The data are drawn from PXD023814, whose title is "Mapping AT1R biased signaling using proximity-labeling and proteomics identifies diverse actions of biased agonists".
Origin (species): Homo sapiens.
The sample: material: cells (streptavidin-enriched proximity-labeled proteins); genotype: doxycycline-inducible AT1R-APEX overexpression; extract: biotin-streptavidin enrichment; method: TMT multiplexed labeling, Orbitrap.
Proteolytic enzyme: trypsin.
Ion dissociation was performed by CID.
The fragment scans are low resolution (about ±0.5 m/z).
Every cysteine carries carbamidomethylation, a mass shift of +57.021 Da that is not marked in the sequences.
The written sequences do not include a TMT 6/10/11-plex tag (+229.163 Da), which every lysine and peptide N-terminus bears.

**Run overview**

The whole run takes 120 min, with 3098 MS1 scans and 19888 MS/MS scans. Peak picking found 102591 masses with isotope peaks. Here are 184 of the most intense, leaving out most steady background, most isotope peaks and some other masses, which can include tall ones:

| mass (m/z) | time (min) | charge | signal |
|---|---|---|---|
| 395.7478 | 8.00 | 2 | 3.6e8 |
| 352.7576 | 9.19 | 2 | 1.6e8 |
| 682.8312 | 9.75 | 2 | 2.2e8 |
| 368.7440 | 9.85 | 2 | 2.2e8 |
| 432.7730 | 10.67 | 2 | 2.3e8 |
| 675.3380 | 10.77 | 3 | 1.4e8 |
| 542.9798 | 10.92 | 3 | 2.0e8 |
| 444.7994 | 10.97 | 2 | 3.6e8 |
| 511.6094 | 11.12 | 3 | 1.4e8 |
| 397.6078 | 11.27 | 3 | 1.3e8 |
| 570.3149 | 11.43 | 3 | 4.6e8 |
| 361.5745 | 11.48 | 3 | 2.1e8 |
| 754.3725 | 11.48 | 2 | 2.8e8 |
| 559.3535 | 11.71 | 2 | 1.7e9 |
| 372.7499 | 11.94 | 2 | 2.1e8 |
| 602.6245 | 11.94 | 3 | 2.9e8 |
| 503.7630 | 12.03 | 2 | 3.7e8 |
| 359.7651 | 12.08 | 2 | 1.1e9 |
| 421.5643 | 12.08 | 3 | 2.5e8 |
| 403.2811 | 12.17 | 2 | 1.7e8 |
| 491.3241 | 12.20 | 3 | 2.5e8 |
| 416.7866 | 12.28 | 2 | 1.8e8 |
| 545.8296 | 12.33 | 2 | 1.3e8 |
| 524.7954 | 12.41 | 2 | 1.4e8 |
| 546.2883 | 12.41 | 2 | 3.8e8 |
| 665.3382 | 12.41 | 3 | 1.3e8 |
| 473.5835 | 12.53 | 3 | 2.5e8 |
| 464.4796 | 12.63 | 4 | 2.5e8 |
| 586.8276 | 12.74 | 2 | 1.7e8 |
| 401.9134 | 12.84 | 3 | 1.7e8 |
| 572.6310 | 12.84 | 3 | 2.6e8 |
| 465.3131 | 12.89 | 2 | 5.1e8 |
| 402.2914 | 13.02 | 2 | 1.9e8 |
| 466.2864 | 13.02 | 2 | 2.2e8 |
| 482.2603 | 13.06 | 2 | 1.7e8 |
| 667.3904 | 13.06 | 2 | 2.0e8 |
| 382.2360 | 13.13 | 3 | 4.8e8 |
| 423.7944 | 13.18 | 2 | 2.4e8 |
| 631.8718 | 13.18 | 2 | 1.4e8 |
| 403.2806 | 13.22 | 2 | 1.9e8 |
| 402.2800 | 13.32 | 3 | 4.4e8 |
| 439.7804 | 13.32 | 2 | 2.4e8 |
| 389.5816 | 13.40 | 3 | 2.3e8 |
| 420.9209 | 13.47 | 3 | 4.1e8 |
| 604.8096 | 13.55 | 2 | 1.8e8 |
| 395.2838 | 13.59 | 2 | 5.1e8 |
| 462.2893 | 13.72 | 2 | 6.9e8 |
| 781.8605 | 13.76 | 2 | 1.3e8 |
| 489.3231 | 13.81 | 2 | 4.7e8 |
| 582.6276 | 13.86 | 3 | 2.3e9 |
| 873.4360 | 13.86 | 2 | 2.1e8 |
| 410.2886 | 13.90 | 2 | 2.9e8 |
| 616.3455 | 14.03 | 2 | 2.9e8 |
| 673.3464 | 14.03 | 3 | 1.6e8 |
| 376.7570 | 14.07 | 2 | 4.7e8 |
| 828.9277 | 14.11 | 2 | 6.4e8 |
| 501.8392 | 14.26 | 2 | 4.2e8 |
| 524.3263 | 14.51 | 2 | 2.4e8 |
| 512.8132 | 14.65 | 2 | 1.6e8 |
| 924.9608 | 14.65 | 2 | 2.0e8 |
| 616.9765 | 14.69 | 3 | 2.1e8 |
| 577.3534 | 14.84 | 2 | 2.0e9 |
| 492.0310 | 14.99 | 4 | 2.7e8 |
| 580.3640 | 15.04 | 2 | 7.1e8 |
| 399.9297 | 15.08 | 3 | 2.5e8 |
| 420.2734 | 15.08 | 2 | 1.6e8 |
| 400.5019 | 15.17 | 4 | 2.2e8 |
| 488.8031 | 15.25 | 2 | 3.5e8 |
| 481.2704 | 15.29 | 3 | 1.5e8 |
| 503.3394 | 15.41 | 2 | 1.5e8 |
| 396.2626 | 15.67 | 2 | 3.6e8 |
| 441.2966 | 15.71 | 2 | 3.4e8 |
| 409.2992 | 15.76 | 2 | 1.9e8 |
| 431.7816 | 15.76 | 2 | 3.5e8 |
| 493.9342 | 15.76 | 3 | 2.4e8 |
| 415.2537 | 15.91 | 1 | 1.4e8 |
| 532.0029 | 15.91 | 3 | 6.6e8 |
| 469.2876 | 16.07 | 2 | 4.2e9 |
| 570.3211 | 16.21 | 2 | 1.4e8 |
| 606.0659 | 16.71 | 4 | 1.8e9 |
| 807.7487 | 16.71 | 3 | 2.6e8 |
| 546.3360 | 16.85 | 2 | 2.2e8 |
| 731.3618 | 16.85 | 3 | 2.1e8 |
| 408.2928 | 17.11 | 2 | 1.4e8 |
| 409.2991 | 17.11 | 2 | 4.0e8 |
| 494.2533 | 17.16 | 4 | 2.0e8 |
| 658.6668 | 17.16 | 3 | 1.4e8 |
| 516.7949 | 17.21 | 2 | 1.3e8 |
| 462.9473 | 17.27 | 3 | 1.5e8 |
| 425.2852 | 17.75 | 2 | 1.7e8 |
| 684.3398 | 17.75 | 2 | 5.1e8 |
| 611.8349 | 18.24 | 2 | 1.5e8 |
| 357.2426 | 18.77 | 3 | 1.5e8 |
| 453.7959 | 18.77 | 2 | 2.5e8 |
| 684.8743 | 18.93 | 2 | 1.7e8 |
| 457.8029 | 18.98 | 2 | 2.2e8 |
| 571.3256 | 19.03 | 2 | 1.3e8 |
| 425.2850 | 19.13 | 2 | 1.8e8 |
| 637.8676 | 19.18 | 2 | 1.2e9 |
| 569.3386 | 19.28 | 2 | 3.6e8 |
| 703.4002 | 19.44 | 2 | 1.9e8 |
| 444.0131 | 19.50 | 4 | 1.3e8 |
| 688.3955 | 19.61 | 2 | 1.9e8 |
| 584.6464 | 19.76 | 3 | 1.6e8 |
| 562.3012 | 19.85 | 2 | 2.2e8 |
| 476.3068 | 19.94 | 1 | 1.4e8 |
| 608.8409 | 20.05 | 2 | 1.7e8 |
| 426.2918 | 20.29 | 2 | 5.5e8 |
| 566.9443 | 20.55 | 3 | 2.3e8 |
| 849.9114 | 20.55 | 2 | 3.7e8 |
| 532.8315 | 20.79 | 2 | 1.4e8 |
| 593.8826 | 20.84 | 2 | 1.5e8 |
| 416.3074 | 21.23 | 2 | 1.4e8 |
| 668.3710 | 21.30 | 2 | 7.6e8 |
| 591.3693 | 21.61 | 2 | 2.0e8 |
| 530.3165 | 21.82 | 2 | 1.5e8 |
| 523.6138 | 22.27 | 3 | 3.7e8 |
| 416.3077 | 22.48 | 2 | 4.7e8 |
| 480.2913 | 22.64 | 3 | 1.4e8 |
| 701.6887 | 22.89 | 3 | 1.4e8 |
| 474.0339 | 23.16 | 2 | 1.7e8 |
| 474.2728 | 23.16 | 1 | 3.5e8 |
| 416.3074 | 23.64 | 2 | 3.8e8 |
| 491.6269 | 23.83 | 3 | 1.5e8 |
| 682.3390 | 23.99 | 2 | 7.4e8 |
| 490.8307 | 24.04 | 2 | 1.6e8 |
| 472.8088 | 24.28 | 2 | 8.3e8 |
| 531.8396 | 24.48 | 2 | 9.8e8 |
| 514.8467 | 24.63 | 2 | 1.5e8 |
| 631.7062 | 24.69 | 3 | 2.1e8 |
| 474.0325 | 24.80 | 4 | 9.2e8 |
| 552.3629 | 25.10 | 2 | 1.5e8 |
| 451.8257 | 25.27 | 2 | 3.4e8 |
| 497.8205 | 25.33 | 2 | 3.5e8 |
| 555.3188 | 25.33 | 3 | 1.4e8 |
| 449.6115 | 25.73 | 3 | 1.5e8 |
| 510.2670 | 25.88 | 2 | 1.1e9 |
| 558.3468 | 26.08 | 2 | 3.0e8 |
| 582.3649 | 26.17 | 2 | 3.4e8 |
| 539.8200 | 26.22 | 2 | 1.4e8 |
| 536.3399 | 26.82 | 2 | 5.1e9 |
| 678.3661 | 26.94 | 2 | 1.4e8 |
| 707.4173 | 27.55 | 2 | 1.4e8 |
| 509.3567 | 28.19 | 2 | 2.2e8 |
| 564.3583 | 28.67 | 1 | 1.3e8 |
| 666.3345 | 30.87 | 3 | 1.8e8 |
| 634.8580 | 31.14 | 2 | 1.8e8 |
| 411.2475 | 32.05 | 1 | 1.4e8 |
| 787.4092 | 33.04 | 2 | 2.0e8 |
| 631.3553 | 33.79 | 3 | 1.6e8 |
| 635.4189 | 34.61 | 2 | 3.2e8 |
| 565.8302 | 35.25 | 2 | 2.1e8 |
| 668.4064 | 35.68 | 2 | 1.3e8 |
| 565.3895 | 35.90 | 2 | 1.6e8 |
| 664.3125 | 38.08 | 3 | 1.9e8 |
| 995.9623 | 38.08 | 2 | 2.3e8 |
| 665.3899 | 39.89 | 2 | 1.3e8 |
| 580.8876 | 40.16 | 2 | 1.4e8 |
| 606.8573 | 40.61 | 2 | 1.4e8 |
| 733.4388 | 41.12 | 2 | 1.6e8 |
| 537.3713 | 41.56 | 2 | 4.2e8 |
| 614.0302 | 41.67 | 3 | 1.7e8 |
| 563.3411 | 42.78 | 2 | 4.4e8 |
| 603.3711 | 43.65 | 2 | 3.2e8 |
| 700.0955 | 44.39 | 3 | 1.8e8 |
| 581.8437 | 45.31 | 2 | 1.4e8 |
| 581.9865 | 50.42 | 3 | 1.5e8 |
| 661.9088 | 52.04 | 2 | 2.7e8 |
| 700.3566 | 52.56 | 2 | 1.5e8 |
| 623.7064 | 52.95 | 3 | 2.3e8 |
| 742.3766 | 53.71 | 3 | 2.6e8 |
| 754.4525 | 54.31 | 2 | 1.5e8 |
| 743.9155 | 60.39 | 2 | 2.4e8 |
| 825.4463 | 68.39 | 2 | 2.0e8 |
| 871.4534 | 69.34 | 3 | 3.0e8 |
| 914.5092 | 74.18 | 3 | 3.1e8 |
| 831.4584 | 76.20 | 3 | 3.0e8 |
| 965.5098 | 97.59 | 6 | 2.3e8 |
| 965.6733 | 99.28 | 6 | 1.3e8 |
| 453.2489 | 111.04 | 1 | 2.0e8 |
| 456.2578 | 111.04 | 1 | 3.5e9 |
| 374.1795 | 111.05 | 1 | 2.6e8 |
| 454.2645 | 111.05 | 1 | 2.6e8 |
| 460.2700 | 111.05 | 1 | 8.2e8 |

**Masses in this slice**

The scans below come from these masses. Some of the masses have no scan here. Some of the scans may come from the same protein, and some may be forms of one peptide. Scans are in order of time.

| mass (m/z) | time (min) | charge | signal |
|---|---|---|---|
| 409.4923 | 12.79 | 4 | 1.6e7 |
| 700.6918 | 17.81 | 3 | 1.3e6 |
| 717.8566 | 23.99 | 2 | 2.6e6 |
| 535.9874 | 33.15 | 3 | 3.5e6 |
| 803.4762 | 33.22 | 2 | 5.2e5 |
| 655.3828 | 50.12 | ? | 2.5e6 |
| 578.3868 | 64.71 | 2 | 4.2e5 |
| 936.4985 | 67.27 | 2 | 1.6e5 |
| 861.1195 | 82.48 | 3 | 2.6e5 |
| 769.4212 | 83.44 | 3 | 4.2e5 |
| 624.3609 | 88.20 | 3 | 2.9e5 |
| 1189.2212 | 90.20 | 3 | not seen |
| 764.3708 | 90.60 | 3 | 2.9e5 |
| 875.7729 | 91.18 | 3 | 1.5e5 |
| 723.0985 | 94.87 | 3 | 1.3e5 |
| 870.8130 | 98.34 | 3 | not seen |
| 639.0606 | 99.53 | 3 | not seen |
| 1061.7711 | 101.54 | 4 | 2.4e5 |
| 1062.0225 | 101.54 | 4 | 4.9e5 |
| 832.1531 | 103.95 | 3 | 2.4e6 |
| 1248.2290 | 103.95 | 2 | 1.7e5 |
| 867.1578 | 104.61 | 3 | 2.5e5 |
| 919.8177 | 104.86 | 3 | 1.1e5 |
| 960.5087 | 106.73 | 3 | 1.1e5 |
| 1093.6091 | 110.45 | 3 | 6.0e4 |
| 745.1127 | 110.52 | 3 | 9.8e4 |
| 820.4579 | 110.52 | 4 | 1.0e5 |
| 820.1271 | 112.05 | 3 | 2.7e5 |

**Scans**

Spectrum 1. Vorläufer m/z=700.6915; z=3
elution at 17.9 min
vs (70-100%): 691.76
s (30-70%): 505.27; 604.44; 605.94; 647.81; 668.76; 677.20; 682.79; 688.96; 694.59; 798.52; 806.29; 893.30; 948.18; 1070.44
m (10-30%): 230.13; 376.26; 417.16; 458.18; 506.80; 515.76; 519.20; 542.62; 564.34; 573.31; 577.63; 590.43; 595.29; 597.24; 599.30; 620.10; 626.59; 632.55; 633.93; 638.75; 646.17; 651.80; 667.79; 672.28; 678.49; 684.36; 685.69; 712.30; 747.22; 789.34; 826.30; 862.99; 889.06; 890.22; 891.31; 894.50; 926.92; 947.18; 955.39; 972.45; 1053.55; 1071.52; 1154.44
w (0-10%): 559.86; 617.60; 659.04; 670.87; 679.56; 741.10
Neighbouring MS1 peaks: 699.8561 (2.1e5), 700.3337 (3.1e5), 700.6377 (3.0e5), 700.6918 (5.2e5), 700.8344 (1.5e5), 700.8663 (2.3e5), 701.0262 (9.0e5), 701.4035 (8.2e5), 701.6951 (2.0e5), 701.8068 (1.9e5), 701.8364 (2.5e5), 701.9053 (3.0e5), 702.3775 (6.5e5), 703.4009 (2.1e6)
Top hit: AQLGINEDHSEGDEK
Confidence: 0.99
From: Cytospin-A (SPECC1L, Q69YQ0)
Peak assignments:
893.30 y6
677.20 y4
604.44 b9 2+
505.27 y2
647.81 b10 2+
1070.44 b8
806.29 y5
798.52 b13 2+
638.75 b10-H2O 2+
506.80 y7-H2O 2+
712.30 b5 or b11 2+
515.76 y7 2+
620.10 y3
955.39 b7
376.26 y1
1071.52 b8 M+1
684.36 a5
599.30 b4
573.31 y8 2+
862.99 b14 2+
595.29 b9-H2O 2+
826.30 b6
789.34 b13-H2O 2+ or y5-NH3

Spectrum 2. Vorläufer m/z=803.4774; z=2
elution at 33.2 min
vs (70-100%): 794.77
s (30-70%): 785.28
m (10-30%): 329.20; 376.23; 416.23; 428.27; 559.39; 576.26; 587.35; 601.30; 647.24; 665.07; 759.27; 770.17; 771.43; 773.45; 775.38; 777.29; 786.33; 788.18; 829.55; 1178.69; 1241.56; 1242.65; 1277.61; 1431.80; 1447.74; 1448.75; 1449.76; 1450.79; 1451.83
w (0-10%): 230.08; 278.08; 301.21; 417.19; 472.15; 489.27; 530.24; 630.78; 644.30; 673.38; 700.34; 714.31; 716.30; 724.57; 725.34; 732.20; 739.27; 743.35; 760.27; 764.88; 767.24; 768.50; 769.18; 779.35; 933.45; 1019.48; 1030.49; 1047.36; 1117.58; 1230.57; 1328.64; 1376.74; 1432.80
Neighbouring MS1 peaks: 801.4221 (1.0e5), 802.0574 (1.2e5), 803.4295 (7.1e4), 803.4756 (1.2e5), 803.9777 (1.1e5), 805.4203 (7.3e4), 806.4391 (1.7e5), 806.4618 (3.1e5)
Top hit: VVMNSAQASIK
Confidence: 0.99
From: Endosome-associated-trafficking regulator 1 (ENTR1, Q96C92)
Peak assignments:
794.77 parent-H2O 2+
376.23 y1
559.39 b3
775.38 y5
576.26 y3
1277.61 y10
647.24 y4
428.27 b2
329.20 b1
1178.69 y9
301.21 a1
1117.58 b9
673.38 b4
1230.57 b10
489.27 y2
743.35 b5-NH3
933.45 y7
472.15 y2-NH3

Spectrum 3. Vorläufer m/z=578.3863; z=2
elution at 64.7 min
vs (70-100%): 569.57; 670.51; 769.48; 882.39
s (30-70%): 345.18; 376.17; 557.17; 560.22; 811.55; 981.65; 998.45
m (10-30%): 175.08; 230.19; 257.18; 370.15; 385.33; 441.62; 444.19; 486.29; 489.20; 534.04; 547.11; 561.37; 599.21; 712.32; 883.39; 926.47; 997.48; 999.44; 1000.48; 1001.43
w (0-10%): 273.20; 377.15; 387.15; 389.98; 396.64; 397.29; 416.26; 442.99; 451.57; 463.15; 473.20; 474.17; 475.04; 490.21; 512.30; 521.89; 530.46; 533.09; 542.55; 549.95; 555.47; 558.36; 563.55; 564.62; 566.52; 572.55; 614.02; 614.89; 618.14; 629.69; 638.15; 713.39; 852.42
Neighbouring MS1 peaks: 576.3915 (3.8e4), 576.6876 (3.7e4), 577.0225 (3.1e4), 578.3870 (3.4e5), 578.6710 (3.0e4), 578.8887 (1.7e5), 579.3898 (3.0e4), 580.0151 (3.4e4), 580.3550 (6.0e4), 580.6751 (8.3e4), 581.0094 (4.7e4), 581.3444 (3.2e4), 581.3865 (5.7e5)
Top hit: DVLIVLVR
Confidence: 0.99
From: Protein kinase C beta type (PRKCB, P05771)
Peak assignments:
670.51 b4
769.48 b5
569.57 parent-H2O 2+
811.55 y7
345.18 b1
557.17 b3
981.65 b7
712.32 y6
444.19 b2
175.08 y1
370.15 y3-NH3
486.29 y4
257.18 y2-NH3
558.36 b3 M+1
387.15 y3
416.26 a2
713.39 y6 M+1

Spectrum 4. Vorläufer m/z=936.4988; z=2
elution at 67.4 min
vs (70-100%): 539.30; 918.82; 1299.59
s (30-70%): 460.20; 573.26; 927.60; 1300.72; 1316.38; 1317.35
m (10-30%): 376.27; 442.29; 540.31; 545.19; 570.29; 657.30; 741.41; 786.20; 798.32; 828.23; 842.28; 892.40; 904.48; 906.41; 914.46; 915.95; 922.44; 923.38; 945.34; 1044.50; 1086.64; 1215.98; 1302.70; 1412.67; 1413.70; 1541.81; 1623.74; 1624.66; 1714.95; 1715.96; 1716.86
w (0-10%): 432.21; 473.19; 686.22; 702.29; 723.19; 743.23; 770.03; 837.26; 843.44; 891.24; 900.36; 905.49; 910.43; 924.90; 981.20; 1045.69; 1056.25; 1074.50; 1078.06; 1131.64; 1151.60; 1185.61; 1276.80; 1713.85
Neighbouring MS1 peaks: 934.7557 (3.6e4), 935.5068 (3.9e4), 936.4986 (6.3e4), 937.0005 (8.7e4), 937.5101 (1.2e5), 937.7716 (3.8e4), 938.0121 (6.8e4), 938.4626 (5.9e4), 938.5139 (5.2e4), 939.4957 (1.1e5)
Top hit: TELPQFVSYFQQR
Confidence: 0.99
From: Tubulin--tyrosine ligase-like protein 12 (TTLL12, Q14166)
Peak assignments:
1299.59 y10
460.20 b2
573.26 b3
927.60 parent-H2O 2+
1300.72 y10 M+1
1412.67 y11
828.23 y6
1044.50 b7
798.32 b5
1413.70 y11 M+1
741.41 y5
545.19 a3
1541.81 y12
945.34 b6
1074.50 y8
432.21 a2
723.19 y5-H2O
1045.69 b7 M+1
1185.61 y9-NH3
1131.64 b8

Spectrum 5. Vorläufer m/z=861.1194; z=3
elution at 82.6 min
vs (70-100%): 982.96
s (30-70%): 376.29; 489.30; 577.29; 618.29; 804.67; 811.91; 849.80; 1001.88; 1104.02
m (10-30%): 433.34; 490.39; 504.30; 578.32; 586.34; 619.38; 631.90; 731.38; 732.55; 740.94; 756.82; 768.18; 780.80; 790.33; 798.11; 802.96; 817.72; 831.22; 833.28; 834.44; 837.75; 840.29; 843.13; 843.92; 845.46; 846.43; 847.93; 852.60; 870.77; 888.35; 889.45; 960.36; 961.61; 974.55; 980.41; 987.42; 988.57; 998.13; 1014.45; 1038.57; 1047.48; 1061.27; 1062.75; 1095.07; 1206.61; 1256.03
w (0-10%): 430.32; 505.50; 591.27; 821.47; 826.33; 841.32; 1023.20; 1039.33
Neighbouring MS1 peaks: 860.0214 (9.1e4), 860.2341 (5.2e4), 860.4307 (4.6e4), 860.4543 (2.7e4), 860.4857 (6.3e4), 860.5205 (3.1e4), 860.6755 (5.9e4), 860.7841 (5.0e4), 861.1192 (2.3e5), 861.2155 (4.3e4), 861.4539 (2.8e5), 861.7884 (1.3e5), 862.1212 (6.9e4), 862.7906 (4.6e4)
Top hit: SLFPDVVNCMQTDNLELK
Confidence: 0.99
From: AP-2 complex subunit beta (AP2B1, P63010)
Peak assignments:
982.96 b15 2+
376.29 y1
489.30 y2
618.29 y3
1104.02 b17 2+
577.29 b3
798.11 y11 2+
987.42 b7
845.46 y5
619.38 y3 M+1
960.36 y6
578.32 b3 M+1
740.94 y10 2+
490.39 y2 M+1
731.38 y4
846.43 y5 M+1
430.32 b2

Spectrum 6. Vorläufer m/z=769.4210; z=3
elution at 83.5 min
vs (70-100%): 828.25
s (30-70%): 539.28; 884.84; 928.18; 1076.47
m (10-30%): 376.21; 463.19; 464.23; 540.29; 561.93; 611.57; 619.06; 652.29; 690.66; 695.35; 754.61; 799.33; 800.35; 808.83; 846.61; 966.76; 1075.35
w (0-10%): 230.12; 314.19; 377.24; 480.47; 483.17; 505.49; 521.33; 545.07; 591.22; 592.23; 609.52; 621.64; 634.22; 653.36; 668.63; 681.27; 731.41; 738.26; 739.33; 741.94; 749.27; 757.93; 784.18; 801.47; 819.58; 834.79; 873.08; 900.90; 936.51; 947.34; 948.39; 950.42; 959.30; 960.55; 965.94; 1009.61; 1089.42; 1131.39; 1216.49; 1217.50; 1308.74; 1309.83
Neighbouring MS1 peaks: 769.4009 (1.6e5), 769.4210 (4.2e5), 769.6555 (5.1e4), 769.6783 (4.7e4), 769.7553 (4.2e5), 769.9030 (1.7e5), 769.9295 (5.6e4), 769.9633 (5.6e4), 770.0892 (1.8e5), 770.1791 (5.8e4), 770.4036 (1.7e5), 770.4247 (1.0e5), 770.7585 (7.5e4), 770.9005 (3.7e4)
Top hit: PGVFTDIEQYQFIYK
Confidence: 0.99
From: Receptor-type tyrosine-protein phosphatase gamma (PTPRG, P23470)
Peak assignments:
828.25 b12 2+
539.28 y2
884.84 b13 2+
690.66 b10 2+
652.29 y3
376.21 y1
540.29 y2 M+1
799.33 y4
846.61 b6
754.61 b11 2+
965.94 b14 2+
653.36 y3 M+1
959.30 b7
377.24 y1 M+1
1216.49 b9
521.33 y2-H2O
483.17 b3
731.41 b5
480.47 b7 2+
681.27 b10-H2O 2+

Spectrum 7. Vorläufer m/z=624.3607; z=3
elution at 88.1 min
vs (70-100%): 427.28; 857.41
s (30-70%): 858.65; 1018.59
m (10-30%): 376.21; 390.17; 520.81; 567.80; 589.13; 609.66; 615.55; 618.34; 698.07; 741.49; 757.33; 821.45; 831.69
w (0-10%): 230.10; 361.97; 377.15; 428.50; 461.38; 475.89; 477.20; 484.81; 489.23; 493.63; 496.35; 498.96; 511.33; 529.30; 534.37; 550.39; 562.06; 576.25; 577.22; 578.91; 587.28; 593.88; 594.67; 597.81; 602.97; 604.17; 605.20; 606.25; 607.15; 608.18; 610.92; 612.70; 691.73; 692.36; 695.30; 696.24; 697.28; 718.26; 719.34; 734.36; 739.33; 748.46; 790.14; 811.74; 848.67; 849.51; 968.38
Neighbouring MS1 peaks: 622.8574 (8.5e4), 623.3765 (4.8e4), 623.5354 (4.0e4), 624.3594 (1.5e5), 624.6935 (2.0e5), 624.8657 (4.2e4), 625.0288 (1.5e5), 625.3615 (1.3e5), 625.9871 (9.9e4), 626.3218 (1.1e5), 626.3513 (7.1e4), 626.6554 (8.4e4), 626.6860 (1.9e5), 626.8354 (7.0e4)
Top hit: CVSTLLDLIQTK, carrying a sodium ion in place of a proton (+21.982 Da) at an undetermined site
Confidence: 0.90
From: AP-2 complex subunit beta (AP2B1, P63010) (or a close relative)
Peak assignments:
520.81 b7 2+
376.21 y1
618.34 parent-H2O 3+
831.69 y5
741.49 y11 2+
390.17 b1
698.07 b10 2+
477.20 y2
748.46 b11 2+
605.20 y3
484.81 y6 2+
489.23 b2
377.15 y1 M+1
576.25 b3
597.81 y8 2+
968.38 y6
587.28 y3-H2O

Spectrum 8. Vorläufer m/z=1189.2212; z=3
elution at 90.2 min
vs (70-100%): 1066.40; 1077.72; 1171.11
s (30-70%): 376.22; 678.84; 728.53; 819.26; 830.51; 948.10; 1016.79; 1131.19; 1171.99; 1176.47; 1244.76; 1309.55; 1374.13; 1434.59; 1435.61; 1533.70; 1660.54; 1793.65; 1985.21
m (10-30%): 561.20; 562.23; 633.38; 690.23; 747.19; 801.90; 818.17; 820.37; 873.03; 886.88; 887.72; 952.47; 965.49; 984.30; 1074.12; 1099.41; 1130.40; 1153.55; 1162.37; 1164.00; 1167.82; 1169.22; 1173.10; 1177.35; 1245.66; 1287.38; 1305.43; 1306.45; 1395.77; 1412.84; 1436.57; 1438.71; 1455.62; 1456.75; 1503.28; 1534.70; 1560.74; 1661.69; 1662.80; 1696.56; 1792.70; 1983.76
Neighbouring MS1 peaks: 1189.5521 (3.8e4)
Top hit: LEHEVFDAGEVFGIMQ(deam)VEEVEEEEDEAAR
Confidence: 0.95
From: Tubulin--tyrosine ligase-like protein 12 (TTLL12, Q14166)
Peak assignments:
1066.40 b17 2+
1016.79 b16 2+
830.51 b13 2+
678.84 b10 2+
1434.59 y12
1374.13 b22 2+
1131.19 b18 2+
728.53 b11 2+
1435.61 y12 M+1
948.10 y8
1309.55 b21 2+
1793.65 y15
1176.47 y10
819.26 y7
1533.70 y13
1660.54 b27 2+
1438.71 b23 2+
886.88 b14 2+
1503.28 b24 2+
1305.43 y11
1560.74 b25 2+
801.90 b12 2+
1534.70 y13 M+1
690.23 y6
1099.41 b7
952.47 b15 2+
561.20 y5
1696.56 b28 2+
1287.38 y11-H2O
1177.35 y10 M+1
820.37 y7 M+1
984.30 b6
1455.62 b11

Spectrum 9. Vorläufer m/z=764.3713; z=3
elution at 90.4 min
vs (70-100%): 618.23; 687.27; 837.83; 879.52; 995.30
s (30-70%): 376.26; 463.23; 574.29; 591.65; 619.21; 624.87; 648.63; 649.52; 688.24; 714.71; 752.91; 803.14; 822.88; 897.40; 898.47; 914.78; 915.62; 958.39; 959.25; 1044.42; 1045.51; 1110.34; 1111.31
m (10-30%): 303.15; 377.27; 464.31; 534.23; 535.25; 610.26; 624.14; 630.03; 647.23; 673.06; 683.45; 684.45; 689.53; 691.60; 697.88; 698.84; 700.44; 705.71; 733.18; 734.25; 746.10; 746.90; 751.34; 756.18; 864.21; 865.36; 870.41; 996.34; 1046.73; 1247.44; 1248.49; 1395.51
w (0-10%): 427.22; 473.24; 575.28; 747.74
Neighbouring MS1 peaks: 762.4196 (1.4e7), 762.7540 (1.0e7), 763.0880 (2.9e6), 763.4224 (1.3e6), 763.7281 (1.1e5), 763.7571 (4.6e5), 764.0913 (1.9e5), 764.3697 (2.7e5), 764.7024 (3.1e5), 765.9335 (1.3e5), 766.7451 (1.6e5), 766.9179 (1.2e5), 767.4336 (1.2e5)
Top hit: NVMIPIFHDMMDWEQR
Confidence: 0.99
From: Dedicator of cytokinesis protein 4 (DOCK4, Q8N1I0)
Peak assignments:
687.27 b4
837.83 b12 2+
618.23 y4
995.30 y7
648.63 b9 2+
688.24 b4 M+1
714.71 b10 2+
897.40 b6
1110.34 y8
803.14 y12 2+
591.65 b8 2+
574.29 b3
1044.42 b7
619.21 y4 M+1
996.34 y7 M+1
864.21 y6
733.18 y5
697.88 y10 2+
624.14 y9 2+
303.15 y2
1247.44 y9
734.25 y5 M+1
575.28 b3 M+1

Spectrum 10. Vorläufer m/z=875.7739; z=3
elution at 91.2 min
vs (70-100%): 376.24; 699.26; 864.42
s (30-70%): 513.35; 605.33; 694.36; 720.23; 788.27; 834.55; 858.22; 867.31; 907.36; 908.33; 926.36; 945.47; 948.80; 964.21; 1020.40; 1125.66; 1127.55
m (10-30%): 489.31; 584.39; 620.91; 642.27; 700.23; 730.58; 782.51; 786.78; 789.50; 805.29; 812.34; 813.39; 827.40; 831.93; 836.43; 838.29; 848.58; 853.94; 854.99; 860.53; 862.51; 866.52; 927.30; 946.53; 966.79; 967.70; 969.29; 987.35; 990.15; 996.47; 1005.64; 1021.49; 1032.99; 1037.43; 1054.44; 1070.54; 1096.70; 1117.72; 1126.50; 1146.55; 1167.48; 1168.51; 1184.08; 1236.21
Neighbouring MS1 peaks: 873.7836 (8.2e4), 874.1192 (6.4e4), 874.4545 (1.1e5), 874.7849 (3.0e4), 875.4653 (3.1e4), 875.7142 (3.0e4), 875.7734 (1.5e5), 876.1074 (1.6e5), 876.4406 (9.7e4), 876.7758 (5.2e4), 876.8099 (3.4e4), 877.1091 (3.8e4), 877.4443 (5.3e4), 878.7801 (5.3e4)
Top hit: VTMGCEIFSMWQNLGEHK
Confidence: 0.99
From: Dedicator of cytokinesis protein 4 (DOCK4, Q8N1I0)
Peak assignments:
376.24 y1
699.26 y4
907.36 b6 or b13 2+
1020.40 b7
513.35 y2
1125.66 b17 2+
926.36 y6
964.21 b14 2+
700.23 y4 M+1
620.91 y8 2+
1021.49 b7 M+1
812.34 y5
1032.99 y15 2+
1054.44 y7
1037.43 y7-NH3
1167.48 b8
642.27 y3
927.30 y6 M+1
786.78 b11 2+

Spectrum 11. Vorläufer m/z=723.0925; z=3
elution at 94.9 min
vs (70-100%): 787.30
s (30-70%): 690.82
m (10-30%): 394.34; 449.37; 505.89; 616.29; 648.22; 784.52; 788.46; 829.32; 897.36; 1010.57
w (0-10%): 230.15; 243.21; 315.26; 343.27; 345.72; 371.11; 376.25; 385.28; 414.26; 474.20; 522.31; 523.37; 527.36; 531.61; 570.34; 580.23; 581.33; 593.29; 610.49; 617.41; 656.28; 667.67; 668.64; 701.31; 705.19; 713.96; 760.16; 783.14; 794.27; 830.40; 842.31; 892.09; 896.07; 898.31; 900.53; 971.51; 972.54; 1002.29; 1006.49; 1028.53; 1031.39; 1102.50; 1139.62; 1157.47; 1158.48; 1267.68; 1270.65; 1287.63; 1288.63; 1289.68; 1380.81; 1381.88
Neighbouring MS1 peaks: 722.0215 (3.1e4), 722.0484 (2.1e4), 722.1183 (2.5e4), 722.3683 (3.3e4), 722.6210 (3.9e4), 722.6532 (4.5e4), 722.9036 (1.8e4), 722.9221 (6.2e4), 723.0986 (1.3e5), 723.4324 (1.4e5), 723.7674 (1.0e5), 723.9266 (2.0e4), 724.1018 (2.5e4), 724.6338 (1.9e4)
Top hit: LALEQLLEQLPPAHPLR
Confidence: 0.90
From: Serine/threonine-protein kinase N3 (PKN3, Q6P5Z2)
Peak assignments:
787.30 y7
690.82 b10 2+
505.89 b7 2+ or y9-H2O 2+
897.36 b6
784.52 b5
449.37 b6 2+
788.46 y7 M+1
394.34 y7 2+
1010.57 b7
570.34 b8 2+ or y10-H2O 2+
1380.81 b10
900.53 y8
892.09 b14 2+
385.28 y3
898.31 b6 M+1
522.31 y4
527.36 b3
343.27 b1
656.28 b4
1267.68 b9
414.26 b2
1028.53 y9
1381.88 b10 M+1
345.72 y6 2+
1270.65 y11
315.26 a1
593.29 y5

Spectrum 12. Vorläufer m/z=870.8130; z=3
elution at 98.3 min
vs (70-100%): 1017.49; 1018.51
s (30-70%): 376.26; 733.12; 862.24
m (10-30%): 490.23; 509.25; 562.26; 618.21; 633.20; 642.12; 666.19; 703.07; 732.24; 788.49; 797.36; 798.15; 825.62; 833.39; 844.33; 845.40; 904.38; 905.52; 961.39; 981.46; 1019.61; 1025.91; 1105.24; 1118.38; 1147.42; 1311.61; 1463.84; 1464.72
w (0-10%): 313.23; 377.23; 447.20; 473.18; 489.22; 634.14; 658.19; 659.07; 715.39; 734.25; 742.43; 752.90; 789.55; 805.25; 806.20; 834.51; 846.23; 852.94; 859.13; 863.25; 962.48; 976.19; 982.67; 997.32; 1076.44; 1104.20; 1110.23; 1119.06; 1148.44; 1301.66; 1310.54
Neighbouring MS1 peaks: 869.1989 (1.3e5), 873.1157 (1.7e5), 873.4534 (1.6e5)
Top hit: VISEFVIPSVYWVEDQNK
Confidence: 0.99
From: E3 ubiquitin-protein ligase makorin-2 (MKRN2, Q9H000)
Peak assignments:
1017.49 b7
1018.51 b7 M+1
733.12 y4
862.24 y5
376.26 y1
797.36 y11 2+
490.23 y2
732.24 b11 2+
1118.38 b17 2+
904.38 b6
825.62 b12 2+
844.33 y5-H2O
961.39 y6
618.21 y3
788.49 y11-H2O 2+
1464.72 b11 M+1
509.25 b7 2+
1463.84 b11
1147.42 y7
863.25 y5 M+1
734.25 y4 M+1
658.19 b4
1310.54 y8
473.18 y2-NH3
805.25 b5
715.39 y4-H2O
377.23 y1 M+1
962.48 y6 M+1

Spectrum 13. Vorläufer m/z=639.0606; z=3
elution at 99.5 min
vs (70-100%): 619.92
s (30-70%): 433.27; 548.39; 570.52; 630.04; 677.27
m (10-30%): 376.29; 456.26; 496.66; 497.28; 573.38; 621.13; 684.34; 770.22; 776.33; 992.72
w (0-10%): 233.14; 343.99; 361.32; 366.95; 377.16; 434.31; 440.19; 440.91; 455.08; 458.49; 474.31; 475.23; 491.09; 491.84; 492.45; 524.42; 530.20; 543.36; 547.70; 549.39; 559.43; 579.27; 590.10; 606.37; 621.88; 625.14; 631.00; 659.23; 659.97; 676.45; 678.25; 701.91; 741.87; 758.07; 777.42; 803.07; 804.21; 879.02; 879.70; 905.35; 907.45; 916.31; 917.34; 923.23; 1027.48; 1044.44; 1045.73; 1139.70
Top hit: LIPLNVLFVEDGK
Confidence: 0.99
From: AP-2 complex subunit beta (AP2B1, P63010)
Peak assignments:
619.92 b9 2+
570.52 b8 2+
433.27 y2
677.27 y4
548.39 y3
376.29 y1
684.34 b10 2+
497.28 b7 2+
992.72 b7
456.26 b2
776.33 y5
770.22 b12 2+
879.70 b6
678.25 y4 M+1
659.23 y4-H2O
777.42 y5 M+1
549.39 y3 M+1
434.31 y2 M+1
1139.70 b8
377.16 y1 M+1

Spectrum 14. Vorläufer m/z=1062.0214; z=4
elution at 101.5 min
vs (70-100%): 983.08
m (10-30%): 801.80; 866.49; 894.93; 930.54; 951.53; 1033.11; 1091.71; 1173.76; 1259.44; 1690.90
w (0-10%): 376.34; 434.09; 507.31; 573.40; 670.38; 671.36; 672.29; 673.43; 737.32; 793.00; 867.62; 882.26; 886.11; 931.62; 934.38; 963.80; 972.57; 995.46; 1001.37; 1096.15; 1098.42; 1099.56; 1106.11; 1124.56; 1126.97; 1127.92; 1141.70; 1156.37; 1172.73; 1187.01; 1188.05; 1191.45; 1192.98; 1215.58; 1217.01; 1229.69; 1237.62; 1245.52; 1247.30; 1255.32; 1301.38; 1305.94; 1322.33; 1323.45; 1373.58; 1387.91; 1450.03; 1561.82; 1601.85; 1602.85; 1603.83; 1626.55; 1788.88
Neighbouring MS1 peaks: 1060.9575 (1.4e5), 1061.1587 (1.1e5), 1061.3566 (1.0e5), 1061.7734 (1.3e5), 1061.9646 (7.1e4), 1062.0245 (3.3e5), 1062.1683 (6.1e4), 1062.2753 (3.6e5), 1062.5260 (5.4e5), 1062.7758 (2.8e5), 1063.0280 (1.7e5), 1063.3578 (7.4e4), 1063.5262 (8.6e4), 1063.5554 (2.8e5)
Top hit: VLMVEEPSMN(deam)LEWLYGCPPPYHTFEEPVYMK
Confidence: 0.55
From: Cytochrome c oxidase subunit 1 (MT-CO1, P00395), if the peptide is right
Peak assignments:
951.53 b14 2+
1033.11 b15 2+
894.93 b13 2+
801.80 b12 2+
930.54 b6
866.49 y5
1172.73 y17 2+
934.38 y13 2+
1141.70 b17 2+
737.32 b11 2+
931.62 b6 M+1
670.38 y3
672.29 b4
867.62 y5 M+1
1602.85 b12
1322.33 y19 2+
507.31 y2
995.46 y6
1245.52 b9
673.43 b4 M+1
376.34 y1
1603.83 b12 M+1
573.40 b3
1124.56 y7
671.36 y3 M+1
1788.88 b13

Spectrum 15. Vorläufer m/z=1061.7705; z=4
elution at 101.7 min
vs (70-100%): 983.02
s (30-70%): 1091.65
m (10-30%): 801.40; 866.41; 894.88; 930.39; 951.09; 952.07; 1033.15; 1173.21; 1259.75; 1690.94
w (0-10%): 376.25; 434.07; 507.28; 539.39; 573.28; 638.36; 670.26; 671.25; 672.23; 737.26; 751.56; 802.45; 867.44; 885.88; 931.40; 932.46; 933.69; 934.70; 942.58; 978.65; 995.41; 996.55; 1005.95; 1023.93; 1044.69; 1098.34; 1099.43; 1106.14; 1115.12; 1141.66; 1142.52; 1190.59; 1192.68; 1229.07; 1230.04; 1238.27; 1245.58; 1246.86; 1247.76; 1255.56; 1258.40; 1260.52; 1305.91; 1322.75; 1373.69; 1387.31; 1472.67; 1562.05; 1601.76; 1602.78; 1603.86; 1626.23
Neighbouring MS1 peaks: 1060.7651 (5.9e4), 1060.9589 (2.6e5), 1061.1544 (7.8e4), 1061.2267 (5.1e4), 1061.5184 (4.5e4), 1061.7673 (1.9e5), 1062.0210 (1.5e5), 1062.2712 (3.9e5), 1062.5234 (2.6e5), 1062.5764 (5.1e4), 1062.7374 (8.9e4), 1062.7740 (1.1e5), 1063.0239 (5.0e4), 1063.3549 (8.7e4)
Top hit: VLMVEEPSMNLEWLYGCPPPYHTFEEPVYMK
Confidence: 0.90
From: Cytochrome c oxidase subunit 1 (MT-CO1, P00395)
Peak assignments:
894.88 b13 2+
951.09 b14 2+
930.39 b6
866.41 y5
801.40 b5
737.26 b11 2+
1305.91 y30 3+
670.26 y3
931.40 b6 M+1
802.45 b5 M+1
672.23 b4
867.44 y5 M+1
995.41 y6
507.28 y2
1601.76 b12
376.25 y1
573.28 b3
671.25 y3 M+1
996.55 y6 M+1
1472.67 b11
1245.58 b9

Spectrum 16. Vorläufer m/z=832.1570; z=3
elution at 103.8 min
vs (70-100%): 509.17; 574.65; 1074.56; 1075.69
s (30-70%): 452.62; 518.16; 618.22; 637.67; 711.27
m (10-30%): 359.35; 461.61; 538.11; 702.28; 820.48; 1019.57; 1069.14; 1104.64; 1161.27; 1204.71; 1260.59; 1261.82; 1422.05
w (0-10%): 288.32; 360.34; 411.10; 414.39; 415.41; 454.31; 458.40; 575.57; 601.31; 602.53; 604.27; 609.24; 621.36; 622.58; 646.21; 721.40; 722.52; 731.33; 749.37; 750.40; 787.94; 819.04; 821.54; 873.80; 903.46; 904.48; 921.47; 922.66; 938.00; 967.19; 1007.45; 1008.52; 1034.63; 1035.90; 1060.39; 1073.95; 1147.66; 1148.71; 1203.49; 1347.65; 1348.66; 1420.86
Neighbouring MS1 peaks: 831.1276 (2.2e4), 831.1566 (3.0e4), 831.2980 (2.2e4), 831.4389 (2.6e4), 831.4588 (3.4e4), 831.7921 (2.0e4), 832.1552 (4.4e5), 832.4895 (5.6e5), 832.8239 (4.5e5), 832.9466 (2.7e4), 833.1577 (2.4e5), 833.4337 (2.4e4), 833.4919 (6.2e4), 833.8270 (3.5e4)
Top hit: LAPPLVTLLSGEPEVQYVALR
Confidence: 0.99
From: AP-2 complex subunit beta (AP2B1, P63010)
Peak assignments:
574.65 b9 2+
1074.56 y9
618.22 b10 2+
637.67 b11-H2O 2+
711.27 b12 2+
1019.57 b17 2+
538.11 y9 2+
820.48 b6
1260.59 y11
359.35 y3
414.39 b2
721.40 b5
621.36 y5
1203.49 y10
1420.86 b12
1034.63 b8
749.37 y6
903.46 b7-H2O
1347.65 y12
821.54 b6 M+1
921.47 b7
458.40 y4
1147.66 b9
904.48 b7-H2O M+1
604.27 y5-NH3
288.32 y2
360.34 y3 M+1
415.41 b2 M+1

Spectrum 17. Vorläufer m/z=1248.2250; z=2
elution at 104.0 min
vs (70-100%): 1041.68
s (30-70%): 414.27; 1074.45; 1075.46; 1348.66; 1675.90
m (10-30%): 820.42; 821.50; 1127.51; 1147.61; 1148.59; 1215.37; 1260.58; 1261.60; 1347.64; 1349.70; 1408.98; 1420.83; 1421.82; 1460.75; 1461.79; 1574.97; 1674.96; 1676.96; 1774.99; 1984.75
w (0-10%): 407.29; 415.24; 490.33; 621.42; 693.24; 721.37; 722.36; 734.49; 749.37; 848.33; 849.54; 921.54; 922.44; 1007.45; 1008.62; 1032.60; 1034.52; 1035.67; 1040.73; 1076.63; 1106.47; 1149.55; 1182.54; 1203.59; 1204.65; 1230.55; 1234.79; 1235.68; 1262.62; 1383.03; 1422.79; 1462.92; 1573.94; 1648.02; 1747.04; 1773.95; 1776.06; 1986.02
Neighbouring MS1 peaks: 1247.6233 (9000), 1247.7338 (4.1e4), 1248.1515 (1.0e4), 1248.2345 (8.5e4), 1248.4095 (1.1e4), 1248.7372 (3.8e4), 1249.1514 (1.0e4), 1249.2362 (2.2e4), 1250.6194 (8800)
Top hit: unidentified

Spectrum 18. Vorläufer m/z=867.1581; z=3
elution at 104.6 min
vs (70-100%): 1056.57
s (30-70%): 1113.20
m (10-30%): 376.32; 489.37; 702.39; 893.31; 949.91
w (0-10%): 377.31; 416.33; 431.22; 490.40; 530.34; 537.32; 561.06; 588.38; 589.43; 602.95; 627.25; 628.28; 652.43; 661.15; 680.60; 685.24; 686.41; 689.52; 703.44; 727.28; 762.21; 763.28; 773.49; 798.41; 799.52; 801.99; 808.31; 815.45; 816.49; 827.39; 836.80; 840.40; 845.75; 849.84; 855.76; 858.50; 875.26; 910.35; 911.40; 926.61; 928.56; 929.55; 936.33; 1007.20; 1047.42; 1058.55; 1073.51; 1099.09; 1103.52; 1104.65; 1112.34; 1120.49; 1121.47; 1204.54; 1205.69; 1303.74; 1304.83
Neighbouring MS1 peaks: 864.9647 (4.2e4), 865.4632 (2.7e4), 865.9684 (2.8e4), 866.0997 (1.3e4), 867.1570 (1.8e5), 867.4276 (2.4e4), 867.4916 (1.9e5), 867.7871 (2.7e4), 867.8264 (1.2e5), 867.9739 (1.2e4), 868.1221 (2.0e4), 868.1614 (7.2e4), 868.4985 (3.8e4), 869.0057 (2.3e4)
Top hit: WPNPDAPISSTFELINVIK
Confidence: 0.99
From: Receptor-type tyrosine-protein phosphatase gamma (PTPRG, P23470)
Peak assignments:
489.37 y2
376.32 y1
949.91 b15 2+
893.31 b6-NH3 or b14 2+
702.39 y4
910.35 b6
836.80 b13 2+ or y13-H2O 2+
490.40 y2 M+1
911.40 b6 M+1
815.45 y5
703.44 y4 M+1
588.38 y3
377.31 y1 M+1
416.33 b1
627.25 b3
1204.54 y8
798.41 y5-NH3
816.49 y5 M+1
1120.49 b8
602.95 y8 2+
1121.47 b8 M+1
1205.69 y8 M+1
628.28 b3 M+1
589.43 y3 M+1
799.52 y5-NH3 M+1

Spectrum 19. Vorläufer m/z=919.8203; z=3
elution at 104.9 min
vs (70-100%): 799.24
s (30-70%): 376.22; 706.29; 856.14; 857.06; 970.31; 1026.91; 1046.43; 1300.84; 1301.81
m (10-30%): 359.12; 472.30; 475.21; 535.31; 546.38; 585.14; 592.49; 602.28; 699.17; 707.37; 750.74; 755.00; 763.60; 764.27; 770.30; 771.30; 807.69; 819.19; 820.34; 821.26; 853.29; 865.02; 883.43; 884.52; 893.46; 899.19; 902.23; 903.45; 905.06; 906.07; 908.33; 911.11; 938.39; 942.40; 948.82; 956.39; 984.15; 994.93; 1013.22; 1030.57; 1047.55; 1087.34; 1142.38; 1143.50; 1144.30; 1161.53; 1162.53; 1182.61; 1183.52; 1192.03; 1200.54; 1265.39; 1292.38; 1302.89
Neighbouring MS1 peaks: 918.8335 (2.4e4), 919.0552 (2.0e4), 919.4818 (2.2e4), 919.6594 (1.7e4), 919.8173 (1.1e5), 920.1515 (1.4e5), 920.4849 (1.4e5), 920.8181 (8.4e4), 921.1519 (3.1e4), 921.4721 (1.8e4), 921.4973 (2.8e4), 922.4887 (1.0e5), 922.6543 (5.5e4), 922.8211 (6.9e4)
Top hit: ELLNALFSNPMDDNLICAVK, carrying a sodium ion in place of a proton (+21.982 Da) at an undetermined site
Confidence: 0.90
From: Polyadenylate-binding protein-interacting protein 1 (PAIP1, Q9H074)
Peak assignments:
856.14 b13 2+
376.22 y1
706.29 y4
1026.91 b16 2+
970.31 b15 2+
1046.43 y7
1087.34 y17 2+
1200.54 y19 2+
707.37 y4 M+1
764.27 y11 2+
472.30 b2
770.30 b5
821.26 y12 2+
883.43 b6
585.14 b3
938.39 y14 2+
1030.57 b7
699.17 b4
1143.50 y18 2+
359.12 b1
1183.52 y8
994.93 y15 2+
546.38 y3
475.21 y2
1182.61 b19-H2O 2+

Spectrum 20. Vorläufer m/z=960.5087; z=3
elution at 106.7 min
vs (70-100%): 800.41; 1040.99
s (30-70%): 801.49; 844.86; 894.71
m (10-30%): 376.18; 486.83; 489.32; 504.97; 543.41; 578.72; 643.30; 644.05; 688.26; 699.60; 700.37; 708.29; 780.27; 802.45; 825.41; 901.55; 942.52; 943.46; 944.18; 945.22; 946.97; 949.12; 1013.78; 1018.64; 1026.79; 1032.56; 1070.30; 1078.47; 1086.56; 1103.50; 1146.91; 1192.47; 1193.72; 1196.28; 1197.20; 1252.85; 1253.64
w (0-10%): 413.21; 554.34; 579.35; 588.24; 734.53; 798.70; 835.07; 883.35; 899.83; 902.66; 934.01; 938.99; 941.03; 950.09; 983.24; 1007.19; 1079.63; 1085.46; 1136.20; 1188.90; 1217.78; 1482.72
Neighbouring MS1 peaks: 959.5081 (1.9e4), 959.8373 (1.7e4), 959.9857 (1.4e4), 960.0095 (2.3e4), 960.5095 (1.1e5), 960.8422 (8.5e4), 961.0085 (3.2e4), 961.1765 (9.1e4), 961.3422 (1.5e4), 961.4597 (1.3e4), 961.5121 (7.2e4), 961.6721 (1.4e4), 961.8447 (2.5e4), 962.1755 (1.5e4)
Top hit: MTLLHFLAELCENDYPDVLK
Confidence: 0.99
From: Protein diaphanous homolog 1 (DIAPH1, O60610)
Peak assignments:
1040.99 b15 2+
800.41 y5
801.49 y5 M+1
844.86 b12 2+
643.30 b9 2+
901.55 b13 2+
486.83 b6 2+
1078.47 y7
376.18 y1
1192.47 y8
543.41 b7 2+
700.37 b10 2+
1146.91 b17 2+
1252.85 b19 2+
489.32 y2
688.26 b4
1196.28 b18 2+
825.41 b5
578.72 b8 2+
588.24 y3
413.21 b5 2+
1085.46 b7
1079.63 y7 M+1

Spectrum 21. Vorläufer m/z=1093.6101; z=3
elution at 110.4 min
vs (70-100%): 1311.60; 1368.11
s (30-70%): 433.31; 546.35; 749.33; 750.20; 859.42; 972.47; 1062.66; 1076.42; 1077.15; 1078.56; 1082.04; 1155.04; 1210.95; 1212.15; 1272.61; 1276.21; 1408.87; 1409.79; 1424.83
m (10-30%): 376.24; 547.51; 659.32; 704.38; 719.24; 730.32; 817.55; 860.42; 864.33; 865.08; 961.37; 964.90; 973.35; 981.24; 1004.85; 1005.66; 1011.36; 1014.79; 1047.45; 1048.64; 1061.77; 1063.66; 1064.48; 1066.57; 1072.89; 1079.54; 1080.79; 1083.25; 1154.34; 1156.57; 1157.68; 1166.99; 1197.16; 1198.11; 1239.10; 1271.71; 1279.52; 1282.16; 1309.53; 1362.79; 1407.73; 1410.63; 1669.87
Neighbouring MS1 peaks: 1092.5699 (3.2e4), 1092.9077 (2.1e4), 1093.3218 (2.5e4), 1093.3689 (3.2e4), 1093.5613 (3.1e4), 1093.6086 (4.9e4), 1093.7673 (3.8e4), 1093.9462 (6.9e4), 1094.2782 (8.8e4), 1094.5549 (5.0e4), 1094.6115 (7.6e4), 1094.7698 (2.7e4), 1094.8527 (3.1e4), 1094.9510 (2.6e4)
Top hit: NYLVQTEEQYIFIHDALLEAILGK
Confidence: 0.99
From: Receptor-type tyrosine-protein phosphatase gamma (PTPRG, P23470)
Peak assignments:
546.35 y3
1408.87 y11
859.42 y6
433.31 y2
972.47 y7
1210.95 b18 2+
1409.79 y11 M+1
1004.85 b14 2+
376.24 y1
730.32 y5
659.32 y4
1154.34 b17 2+
719.24 b4
1156.57 y9
547.51 y3 M+1
1061.77 b15 2+
1271.71 y10
973.35 y7 M+1
1157.68 y9 M+1
860.42 y6 M+1

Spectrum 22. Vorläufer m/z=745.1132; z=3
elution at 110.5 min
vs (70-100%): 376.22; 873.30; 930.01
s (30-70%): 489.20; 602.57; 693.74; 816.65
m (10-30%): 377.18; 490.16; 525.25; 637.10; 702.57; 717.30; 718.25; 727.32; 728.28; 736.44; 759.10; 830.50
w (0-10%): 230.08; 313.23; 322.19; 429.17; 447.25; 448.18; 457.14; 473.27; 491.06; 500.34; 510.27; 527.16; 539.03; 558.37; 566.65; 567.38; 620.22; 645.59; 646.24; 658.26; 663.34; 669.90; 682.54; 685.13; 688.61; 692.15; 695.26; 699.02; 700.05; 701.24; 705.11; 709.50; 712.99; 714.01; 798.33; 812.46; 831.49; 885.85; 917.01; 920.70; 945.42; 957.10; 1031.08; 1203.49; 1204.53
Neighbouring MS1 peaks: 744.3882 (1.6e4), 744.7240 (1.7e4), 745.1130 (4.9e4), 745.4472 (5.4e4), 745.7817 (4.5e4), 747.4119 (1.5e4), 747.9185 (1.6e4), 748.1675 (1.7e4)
Top hit: VQTFGAEGLASLLDILK
Confidence: 0.99
From: Protein diaphanous homolog 1 (DIAPH1, O60610)
Peak assignments:
930.01 b16 2+
376.22 y1
873.30 b15 2+
489.20 y2
693.74 b12-H2O 2+
602.57 b10 2+ or y3
816.65 b14 2+
727.32 y12-H2O 2+
717.30 y4
759.10 b13 2+
490.16 y2 M+1
377.18 y1 M+1
736.44 y12 2+
830.50 y5
702.57 b12 2+
945.42 b7-NH3
558.37 b3
831.49 y5 M+1
429.17 a2
1203.49 b10
510.27 b8 2+
812.46 y5-H2O
457.14 b2

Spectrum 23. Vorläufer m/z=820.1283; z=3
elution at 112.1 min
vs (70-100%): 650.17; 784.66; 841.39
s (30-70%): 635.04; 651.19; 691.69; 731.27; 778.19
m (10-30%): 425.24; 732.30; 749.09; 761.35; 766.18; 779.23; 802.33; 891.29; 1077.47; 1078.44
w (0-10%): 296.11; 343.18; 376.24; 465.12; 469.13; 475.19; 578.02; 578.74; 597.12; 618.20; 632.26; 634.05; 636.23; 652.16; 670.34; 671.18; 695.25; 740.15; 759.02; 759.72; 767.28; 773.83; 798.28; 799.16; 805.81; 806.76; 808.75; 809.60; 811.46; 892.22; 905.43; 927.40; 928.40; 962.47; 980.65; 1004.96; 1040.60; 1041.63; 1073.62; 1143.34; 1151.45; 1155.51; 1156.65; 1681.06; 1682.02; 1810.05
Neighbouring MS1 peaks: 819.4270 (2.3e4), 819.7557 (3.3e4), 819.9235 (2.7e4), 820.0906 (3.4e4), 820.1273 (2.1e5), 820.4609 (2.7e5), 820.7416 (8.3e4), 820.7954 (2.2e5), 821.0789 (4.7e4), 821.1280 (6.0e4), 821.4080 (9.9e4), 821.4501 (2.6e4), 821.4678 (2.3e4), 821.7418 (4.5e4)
Top hit: ISTSLPVLDLIDAIQPGSINY
Confidence: 0.99
From: Plastin-2 (LCP1, P13796)
Peak assignments:
841.39 b14 2+
650.17 y6
784.66 b13 2+
691.69 b11 2+
635.04 b10 2+
731.27 b5
651.19 y6 M+1
778.19 y7
749.09 b12 2+
779.23 y7 M+1
732.30 b5 M+1
1077.47 y10
891.29 y8
962.47 y9
1155.51 b9
578.74 b9 2+
1040.60 b8
343.18 b1
905.43 b15 2+
296.11 y2
927.40 b7
618.20 b4
1041.63 b8 M+1

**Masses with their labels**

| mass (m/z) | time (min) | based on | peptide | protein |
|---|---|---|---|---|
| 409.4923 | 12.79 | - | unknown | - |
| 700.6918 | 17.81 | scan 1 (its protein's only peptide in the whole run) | AQLGINEDHSEGDEK | SPECC1L (rests on one peptide) |
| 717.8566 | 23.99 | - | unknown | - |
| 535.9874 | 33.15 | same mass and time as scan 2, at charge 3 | VVMNSAQASIK | ENTR1 |
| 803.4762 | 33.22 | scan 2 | VVMNSAQASIK | ENTR1 |
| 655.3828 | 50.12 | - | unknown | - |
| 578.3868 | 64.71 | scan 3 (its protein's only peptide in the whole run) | DVLIVLVR | PRKCB (rests on one peptide) |
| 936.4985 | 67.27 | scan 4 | TELPQFVSYFQQR | TTLL12 |
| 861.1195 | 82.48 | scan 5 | SLFPDVVNCMQTDNLELK | AP2B1 |
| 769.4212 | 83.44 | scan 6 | PGVFTDIEQYQFIYK | PTPRG |
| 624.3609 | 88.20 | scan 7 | CVSTLLDLIQTK, carrying a sodium ion in place of a proton (+21.982 Da) at an undetermined site | AP2B1 (or a close relative) |
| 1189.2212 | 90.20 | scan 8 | LEHEVFDAGEVFGIMQ(deam)VEEVEEEEDEAAR | TTLL12 |
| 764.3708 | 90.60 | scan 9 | NVMIPIFHDMMDWEQR | DOCK4 |
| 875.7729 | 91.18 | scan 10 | VTMGCEIFSMWQNLGEHK | DOCK4 |
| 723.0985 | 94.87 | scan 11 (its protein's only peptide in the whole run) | LALEQLLEQLPPAHPLR | PKN3 (rests on one peptide) |
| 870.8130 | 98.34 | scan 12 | VISEFVIPSVYWVEDQNK | MKRN2 |
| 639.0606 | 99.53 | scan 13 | LIPLNVLFVEDGK | AP2B1 |
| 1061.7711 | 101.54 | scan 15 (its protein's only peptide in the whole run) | VLMVEEPSMNLEWLYGCPPPYHTFEEPVYMK | MT-CO1 (rests on one peptide) |
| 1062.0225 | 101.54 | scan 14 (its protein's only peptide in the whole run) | VLMVEEPSMN(deam)LEWLYGCPPPYHTFEEPVYMK (uncertain) | MT-CO1, if the peptide is right (rests on one peptide) |
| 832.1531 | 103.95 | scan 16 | LAPPLVTLLSGEPEVQYVALR | AP2B1 |
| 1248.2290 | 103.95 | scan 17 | unknown | - |
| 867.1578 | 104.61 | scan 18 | WPNPDAPISSTFELINVIK | PTPRG |
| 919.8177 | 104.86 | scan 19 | ELLNALFSNPMDDNLICAVK plus a sodium ion in place of a proton (+21.982 Da), site not determined | PAIP1 |
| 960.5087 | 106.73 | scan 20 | MTLLHFLAELCENDYPDVLK | DIAPH1 |
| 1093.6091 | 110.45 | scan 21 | NYLVQTEEQYIFIHDALLEAILGK | PTPRG |
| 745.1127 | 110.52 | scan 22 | VQTFGAEGLASLLDILK | DIAPH1 |
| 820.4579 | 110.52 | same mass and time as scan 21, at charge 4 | NYLVQTEEQYIFIHDALLEAILGK | PTPRG |
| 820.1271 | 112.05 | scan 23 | ISTSLPVLDLIDAIQPGSINY | LCP1 |

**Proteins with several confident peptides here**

- Scans 4 and 8: 2 peptides of Tubulin--tyrosine ligase-like protein 12 (TTLL12, Q14166). These scans cover residues 56-84 and 395-407 of its 644 residues.
- Scans 5, 7, 13 and 16: 4 peptides of AP-2 complex subunit beta (AP2B1, P63010). These scans cover residues 49-66, 284-304, 391-402 and 819-831 of its 937 residues. 1 of the peptides could also come from a close relative.
- Scans 6, 18 and 21: 3 peptides of Receptor-type tyrosine-protein phosphatase gamma (PTPRG, P23470). These scans cover residues 1100-1123, 1319-1337 and 1391-1405 of its 1445 residues.
- Scans 9 and 10: 2 peptides of Dedicator of cytokinesis protein 4 (DOCK4, Q8N1I0). These scans cover residues 1042-1059 and 1083-1098 of its 1966 residues.
- Scans 20 and 22: 2 peptides of Protein diaphanous homolog 1 (DIAPH1, O60610). These scans cover residues 180-196 and 1017-1036 of its 1272 residues.